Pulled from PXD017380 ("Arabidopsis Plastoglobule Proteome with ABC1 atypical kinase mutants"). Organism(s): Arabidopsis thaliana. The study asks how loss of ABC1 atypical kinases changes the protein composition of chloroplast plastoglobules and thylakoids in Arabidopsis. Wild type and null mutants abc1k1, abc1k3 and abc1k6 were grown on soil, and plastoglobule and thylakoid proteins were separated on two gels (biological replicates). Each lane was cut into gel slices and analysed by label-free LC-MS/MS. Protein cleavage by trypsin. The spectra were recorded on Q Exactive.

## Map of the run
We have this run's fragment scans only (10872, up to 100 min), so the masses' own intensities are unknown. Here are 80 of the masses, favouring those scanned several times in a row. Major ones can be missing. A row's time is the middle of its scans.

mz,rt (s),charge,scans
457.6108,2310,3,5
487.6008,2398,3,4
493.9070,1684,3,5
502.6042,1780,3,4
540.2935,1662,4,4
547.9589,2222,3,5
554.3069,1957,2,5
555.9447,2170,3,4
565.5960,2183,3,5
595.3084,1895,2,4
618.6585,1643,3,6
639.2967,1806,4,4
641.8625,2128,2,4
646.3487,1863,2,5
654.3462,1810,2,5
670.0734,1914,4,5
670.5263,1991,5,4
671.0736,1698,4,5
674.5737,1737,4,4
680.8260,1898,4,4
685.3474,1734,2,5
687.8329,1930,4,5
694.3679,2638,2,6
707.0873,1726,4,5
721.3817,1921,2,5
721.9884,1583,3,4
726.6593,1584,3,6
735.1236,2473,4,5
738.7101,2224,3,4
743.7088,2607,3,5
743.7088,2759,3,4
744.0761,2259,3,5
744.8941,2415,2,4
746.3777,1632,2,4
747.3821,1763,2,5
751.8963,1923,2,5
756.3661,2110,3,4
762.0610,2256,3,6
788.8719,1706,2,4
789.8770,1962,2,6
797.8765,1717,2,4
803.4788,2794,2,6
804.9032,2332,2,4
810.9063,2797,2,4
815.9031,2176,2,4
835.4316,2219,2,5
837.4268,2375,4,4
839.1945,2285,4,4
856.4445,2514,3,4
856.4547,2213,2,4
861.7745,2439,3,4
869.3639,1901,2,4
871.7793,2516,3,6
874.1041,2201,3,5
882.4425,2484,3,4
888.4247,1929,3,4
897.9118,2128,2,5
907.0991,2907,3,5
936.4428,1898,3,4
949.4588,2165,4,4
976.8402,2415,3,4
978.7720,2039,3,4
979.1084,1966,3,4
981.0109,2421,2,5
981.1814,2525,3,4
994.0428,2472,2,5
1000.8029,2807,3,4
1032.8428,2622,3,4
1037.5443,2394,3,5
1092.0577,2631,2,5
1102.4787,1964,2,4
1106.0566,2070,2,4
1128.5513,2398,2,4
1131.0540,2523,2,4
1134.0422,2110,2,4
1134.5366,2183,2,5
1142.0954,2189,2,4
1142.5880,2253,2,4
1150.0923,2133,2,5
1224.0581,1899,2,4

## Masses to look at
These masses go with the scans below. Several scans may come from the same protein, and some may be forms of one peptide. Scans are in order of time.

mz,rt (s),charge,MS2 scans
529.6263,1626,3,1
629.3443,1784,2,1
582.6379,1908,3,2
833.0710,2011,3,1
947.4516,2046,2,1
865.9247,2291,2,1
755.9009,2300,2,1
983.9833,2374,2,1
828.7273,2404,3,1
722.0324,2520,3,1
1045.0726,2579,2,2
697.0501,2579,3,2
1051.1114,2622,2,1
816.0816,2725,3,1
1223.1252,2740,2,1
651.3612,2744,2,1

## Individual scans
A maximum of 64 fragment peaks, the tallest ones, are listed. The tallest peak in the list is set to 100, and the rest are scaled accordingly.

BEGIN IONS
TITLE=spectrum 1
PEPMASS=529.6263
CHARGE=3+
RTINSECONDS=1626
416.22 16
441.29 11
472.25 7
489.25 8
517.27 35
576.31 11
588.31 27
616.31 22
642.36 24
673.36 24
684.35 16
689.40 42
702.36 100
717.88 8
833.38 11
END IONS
Top hit: TFKAQIPVNATSPGR
Match confidence: fairly high
Peak identities:
416.22 y4
441.29 internal-KAQI
517.27 y5
576.31 b5
588.31 y6
684.35 y7-H2O
689.40 b6
702.36 y7

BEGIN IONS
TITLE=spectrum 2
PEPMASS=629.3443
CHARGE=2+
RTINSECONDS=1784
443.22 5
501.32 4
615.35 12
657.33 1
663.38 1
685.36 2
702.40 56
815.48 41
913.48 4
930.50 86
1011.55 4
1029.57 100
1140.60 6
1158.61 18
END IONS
Top hit: VEVDLSNQVVR
Match confidence: high
Peak identities:
443.22 b4
501.32 y4
615.35 y5
685.36 y6-NH3
702.40 y6
815.48 y7
913.48 y8-NH3
930.50 y8
1011.55 y9-H2O
1029.57 y9
1140.60 y10-H2O
1158.61 y10

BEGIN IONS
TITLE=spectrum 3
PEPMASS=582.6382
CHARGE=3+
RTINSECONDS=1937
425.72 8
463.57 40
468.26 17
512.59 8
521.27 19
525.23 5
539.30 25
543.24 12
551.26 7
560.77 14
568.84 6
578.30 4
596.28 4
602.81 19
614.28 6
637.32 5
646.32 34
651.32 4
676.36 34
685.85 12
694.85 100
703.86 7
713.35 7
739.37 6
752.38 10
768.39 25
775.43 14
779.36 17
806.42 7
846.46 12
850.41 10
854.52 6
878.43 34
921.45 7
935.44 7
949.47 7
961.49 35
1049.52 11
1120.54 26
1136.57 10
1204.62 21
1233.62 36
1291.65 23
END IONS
Top hit: LPFPSGSVDAVHAGAALH
Match confidence: high
Peak identities:
463.57 y15+++
468.26 y5
512.59 y16+++
539.30 y6
543.24 internal-PSGSVD
602.81 y13++
637.32 y14-H2O++
646.32 y14++
676.36 y7
685.85 y15-H2O++
694.85 y15++
703.86 b15++
739.37 b16++
768.39 y16++
775.43 y8
846.46 y9
961.49 y10
1204.62 y13
1291.65 y14

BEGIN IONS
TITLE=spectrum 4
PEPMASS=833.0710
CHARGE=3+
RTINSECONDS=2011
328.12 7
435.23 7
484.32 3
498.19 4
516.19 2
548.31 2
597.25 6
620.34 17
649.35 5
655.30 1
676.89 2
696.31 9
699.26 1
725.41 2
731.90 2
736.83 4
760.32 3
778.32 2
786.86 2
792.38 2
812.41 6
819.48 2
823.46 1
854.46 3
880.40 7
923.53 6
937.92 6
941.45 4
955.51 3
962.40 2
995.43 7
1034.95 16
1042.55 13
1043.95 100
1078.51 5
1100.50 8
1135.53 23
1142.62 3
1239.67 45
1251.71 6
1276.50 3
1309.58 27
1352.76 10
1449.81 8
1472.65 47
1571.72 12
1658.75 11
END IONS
Top hit: IIALPDDTSVYC[+71.0371]GHEYTLSNSK
Match confidence: fairly high
Peak identities:
328.12 internal-PDD
435.23 y4
516.19 internal-PDDTS
548.31 y5
649.35 y6
655.30 y11++
736.83 y12++
812.41 y7
880.40 y15++
937.92 y16++
941.45 y8
995.43 y17++
1034.95 y18-H2O++
1043.95 y18++
1078.51 y9
1100.50 y19++
1135.53 y10
1309.58 y11
1472.65 y12
1571.72 y13
1658.75 y14

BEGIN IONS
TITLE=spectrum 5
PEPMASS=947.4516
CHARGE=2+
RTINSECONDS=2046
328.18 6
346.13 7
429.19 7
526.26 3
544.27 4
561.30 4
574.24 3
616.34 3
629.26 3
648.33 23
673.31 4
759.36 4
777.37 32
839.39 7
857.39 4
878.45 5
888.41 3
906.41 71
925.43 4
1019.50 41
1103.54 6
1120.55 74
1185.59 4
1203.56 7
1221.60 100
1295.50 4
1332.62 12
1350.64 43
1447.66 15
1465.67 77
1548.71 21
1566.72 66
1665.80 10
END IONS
Top hit: LDVTDETTIEESAESVR
Match confidence: high
Peak identities:
328.18 b3
544.27 b5
561.30 y5
648.33 y6
673.31 b6
759.36 y7-H2O
777.37 y7
857.39 b8-H2O
888.41 y8-H2O
906.41 y8
1019.50 y9
1103.54 y10-NH3
1120.55 y10
1221.60 y11
1332.62 y12-H2O
1350.64 y12
1447.66 y13-H2O
1465.67 y13
1548.71 y14-H2O
1566.72 y14
1665.80 y15

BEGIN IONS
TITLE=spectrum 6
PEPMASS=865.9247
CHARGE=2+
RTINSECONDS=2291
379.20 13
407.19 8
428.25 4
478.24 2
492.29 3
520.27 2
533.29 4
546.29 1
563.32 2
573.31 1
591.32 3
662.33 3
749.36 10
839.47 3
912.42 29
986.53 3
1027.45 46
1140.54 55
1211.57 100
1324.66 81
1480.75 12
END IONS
Top hit: YSGVIALDYSENMLR
Match confidence: high
Peak identities:
533.29 y4
563.32 a6
573.31 b6-H2O
591.32 b6
662.33 y5
749.36 y6
912.42 y7
1027.45 y8
1140.54 y9
1211.57 y10
1324.66 y11
1480.75 y13

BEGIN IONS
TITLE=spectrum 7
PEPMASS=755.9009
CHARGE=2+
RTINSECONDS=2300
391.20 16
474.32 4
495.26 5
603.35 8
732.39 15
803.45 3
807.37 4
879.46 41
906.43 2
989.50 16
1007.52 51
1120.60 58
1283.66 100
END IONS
Top hit: NIYLQFEEISVR
Match confidence: high
Peak identities:
391.20 b3
495.26 y8-H2O++
603.35 y5
732.39 y6
879.46 y7
989.50 y8-H2O
1007.52 y8
1120.60 y9
1283.66 y10

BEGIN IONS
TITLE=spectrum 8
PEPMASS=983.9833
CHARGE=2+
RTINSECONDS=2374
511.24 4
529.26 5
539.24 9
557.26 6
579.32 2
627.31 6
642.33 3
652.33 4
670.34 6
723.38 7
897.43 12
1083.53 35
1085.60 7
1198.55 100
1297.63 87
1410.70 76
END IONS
Top hit: EAEGGLLVDVSC[+71.0371]GSGLFSR
Match confidence: low
Peak identities:
539.24 b6-H2O
557.26 b6
579.32 y5
652.33 b7-H2O
670.34 b7
723.38 y7
897.43 y8
1083.53 y10
1198.55 y11
1297.63 y12
1410.70 y13

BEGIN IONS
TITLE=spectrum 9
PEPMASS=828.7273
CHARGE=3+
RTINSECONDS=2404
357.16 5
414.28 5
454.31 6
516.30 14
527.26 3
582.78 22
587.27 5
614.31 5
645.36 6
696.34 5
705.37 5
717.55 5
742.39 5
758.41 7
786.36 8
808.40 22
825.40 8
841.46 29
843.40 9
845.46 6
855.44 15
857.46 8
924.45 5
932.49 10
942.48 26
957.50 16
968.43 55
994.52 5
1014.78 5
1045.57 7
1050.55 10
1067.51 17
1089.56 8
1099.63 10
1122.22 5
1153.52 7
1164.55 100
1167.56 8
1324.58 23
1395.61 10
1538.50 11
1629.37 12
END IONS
Top hit: IEIEETQVFAC[+57.0215]PVC[+57.0215]YEPLMR
Match confidence: high
Peak identities:
357.16 internal-C[+57.0215]PV
516.30 y4
582.78 y9++
614.31 b5
808.40 y6
825.40 b7-H2O
843.40 b7
924.45 b8-H2O
942.48 b8
968.43 y7
1067.51 y8
1089.56 b9
1164.55 y9
1324.58 y10
1395.61 y11

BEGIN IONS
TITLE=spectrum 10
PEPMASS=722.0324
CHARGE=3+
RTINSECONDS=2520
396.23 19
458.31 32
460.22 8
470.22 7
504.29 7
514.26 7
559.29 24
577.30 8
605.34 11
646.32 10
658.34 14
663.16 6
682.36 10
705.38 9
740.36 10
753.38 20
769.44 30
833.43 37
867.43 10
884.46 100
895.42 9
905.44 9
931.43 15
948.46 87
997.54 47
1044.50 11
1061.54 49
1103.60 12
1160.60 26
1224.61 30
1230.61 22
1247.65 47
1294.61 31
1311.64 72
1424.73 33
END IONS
Top hit: SVGGLYYLSYLDNNM[+15.9949]LLGR
Match confidence: high
Peak identities:
396.23 b5-H2O
458.31 y4
559.29 b6-H2O
577.30 b6
605.34 y5
740.36 b7
769.44 y7-CH4SO
833.43 y7
884.46 y8-CH4SO
931.43 y8-NH3
948.46 y8
997.54 y9-CH4SO
1044.50 y9-NH3
1061.54 y9
1160.60 y10-CH4SO
1224.61 y10
1294.61 y11-NH3
1311.64 y11
1424.73 y12

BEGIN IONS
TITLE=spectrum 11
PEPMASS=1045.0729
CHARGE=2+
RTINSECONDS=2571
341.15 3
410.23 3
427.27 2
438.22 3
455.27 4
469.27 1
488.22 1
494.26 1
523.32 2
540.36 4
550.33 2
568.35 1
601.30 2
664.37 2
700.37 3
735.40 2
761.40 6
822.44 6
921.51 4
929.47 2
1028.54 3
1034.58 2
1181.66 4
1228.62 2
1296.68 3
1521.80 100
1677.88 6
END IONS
Top hit: LIGQGVPQDFLVSAAVAEFK
Match confidence: high
Peak identities:
469.27 b5
488.22 internal-PQDF
494.26 y4
550.33 b6-H2O
568.35 b6
601.30 internal-PQDFL
664.37 y6
700.37 internal-PQDFLV
735.40 y7
761.40 y14++
822.44 y8
921.51 y9
1034.58 y10
1181.66 y11
1296.68 y12
1521.80 y14
1677.88 y16

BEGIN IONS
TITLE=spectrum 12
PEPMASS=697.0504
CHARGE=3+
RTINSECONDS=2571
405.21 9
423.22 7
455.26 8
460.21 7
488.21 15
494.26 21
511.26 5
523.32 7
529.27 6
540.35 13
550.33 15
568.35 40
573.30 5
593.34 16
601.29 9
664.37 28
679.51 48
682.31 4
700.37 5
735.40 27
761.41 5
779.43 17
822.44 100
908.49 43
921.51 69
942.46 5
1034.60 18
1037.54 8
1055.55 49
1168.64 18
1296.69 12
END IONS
Same neutral mass as scan 11, in a different charge state and at about the same time. Recurring here: scan 11's y4, y6, y7, y8, y9, y10, y12 and y14++.
Top hit: LIGQGVPQDFLVSAAVAEFK
Match confidence: high
Peak identities:
405.21 y3-H2O
423.22 y3
494.26 y4
540.35 a6
568.35 b6
601.29 internal-PQDFL
664.37 y6
700.37 internal-PQDFLV
735.40 y7
761.41 y14++
822.44 y8
908.49 b9
921.51 y9
1034.60 y10
1037.54 b10-H2O
1055.55 b10
1168.64 b11
1296.69 y12

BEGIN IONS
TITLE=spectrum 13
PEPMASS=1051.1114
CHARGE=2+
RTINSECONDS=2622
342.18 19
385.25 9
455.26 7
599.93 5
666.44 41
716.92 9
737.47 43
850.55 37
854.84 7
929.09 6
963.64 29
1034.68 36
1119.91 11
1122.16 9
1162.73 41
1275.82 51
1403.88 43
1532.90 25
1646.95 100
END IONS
Top hit: NININEQLQALIAPAILPR
Match confidence: high
Peak identities:
342.18 b3
385.25 y3
455.26 b4
666.44 y6
737.47 y7
850.55 y8
963.64 y9
1034.68 y10
1162.73 y11
1275.82 y12
1403.88 y13
1532.90 y14
1646.95 y15

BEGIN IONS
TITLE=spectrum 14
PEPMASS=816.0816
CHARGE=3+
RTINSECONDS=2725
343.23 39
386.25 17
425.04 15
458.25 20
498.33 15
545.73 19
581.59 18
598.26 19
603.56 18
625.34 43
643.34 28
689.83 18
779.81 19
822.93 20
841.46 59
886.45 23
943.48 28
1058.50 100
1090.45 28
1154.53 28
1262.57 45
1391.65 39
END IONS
Top hit: SIIEEALVTVEGFN[+0.9840]GGEEIDPVK
Match confidence: fairly high
Peak identities:
343.23 y3
458.25 y4
643.34 b6
886.45 y8
943.48 y9
1058.50 y10
1262.57 y12
1391.65 y13

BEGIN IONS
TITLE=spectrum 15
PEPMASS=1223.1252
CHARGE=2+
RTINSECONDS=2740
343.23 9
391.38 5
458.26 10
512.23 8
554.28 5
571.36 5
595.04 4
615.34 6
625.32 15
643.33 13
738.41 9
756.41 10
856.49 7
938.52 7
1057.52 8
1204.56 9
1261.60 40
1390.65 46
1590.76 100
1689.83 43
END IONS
Against scan 14, the neutral mass is about 0.99 Da lighter. Recurring here: scan 14's b6, y3 and y4. Moved by the same mass: scan 14's y10 to 1057.52, y12 to 1261.60, y13 to 1390.65.
Top hit: SIIEEALVTVEGFNGGEEIDPVK
Match confidence: fairly high
Peak identities:
343.23 y3
458.26 y4
554.28 b5-H2O
615.34 a6
625.32 b6-H2O
643.33 b6
738.41 b7-H2O
756.41 b7
938.52 b9-H2O
1057.52 y10
1204.56 y11
1261.60 y12
1390.65 y13
1590.76 y15
1689.83 y16

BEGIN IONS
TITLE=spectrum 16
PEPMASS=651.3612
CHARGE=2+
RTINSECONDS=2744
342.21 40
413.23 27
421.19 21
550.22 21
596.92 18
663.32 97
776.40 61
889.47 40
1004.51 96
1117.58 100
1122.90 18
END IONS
Top hit: ALLDLLLEDMR
Match confidence: high
Peak identities:
413.23 b4
421.19 y3
550.22 y4
663.32 y5
776.40 y6
889.47 y7
1004.51 y8
1117.58 y9

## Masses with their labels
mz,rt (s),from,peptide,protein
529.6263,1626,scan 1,TFKAQIPVNATSPGR,PAP10
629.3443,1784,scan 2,VEVDLSNQVVR,CCS
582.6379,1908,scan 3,LPFPSGSVDAVHAGAALH,At2g41040
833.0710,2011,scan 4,IIALPDDTSVYC[+71.0371]GHEYTLSNSK,GLX2-4
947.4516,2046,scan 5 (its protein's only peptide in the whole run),LDVTDETTIEESAESVR,NAD(P)-binding Rossmann-fold superfamily protein (A0A1P8B7H4) (rests on one peptide)
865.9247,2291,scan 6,YSGVIALDYSENMLR,At2g41040
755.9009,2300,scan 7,NIYLQFEEISVR,PAP10
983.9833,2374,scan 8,EAEGGLLVDVSC[+71.0371]GSGLFSR (only a guess),"At2g41040, if the peptide is right"
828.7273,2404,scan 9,IEIEETQVFAC[+57.0215]PVC[+57.0215]YEPLMR,At2g41040
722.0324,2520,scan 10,SVGGLYYLSYLDNNM[+15.9949]LLGR,PAP10
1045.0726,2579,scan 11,LIGQGVPQDFLVSAAVAEFK,CCS
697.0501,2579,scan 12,LIGQGVPQDFLVSAAVAEFK,CCS
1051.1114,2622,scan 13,NININEQLQALIAPAILPR,PAP10
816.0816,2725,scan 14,SIIEEALVTVEGFN[+0.9840]GGEEIDPVK,PAP10
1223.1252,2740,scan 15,SIIEEALVTVEGFNGGEEIDPVK,PAP10
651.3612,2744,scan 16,ALLDLLLEDMR,DAAT

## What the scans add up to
- Scans 1, 7, 10, 13, 14 and 15: 5 peptides of Probable plastid-lipid-associated protein 10, chloroplastic (PAP10, Q8W4F1). These scans cover residues 86-108, 189-219, 232-246 and 248-266 of its 284 residues.
- Scans 2, 11 and 12: 2 peptides of Copper chaperone for superoxide dismutase, chloroplastic/cytosolic (CCS, Q9LD47). These scans cover residues 117-127 and 150-169 of its 320 residues.
- Scans 3, 6 and 9: 3 peptides of Uncharacterized methyltransferase At2g41040, chloroplastic (At2g41040, Q0WPT7). These scans cover residues 71-90, 208-222 and 250-267 of its 352 residues. Scan 8 may belong here too.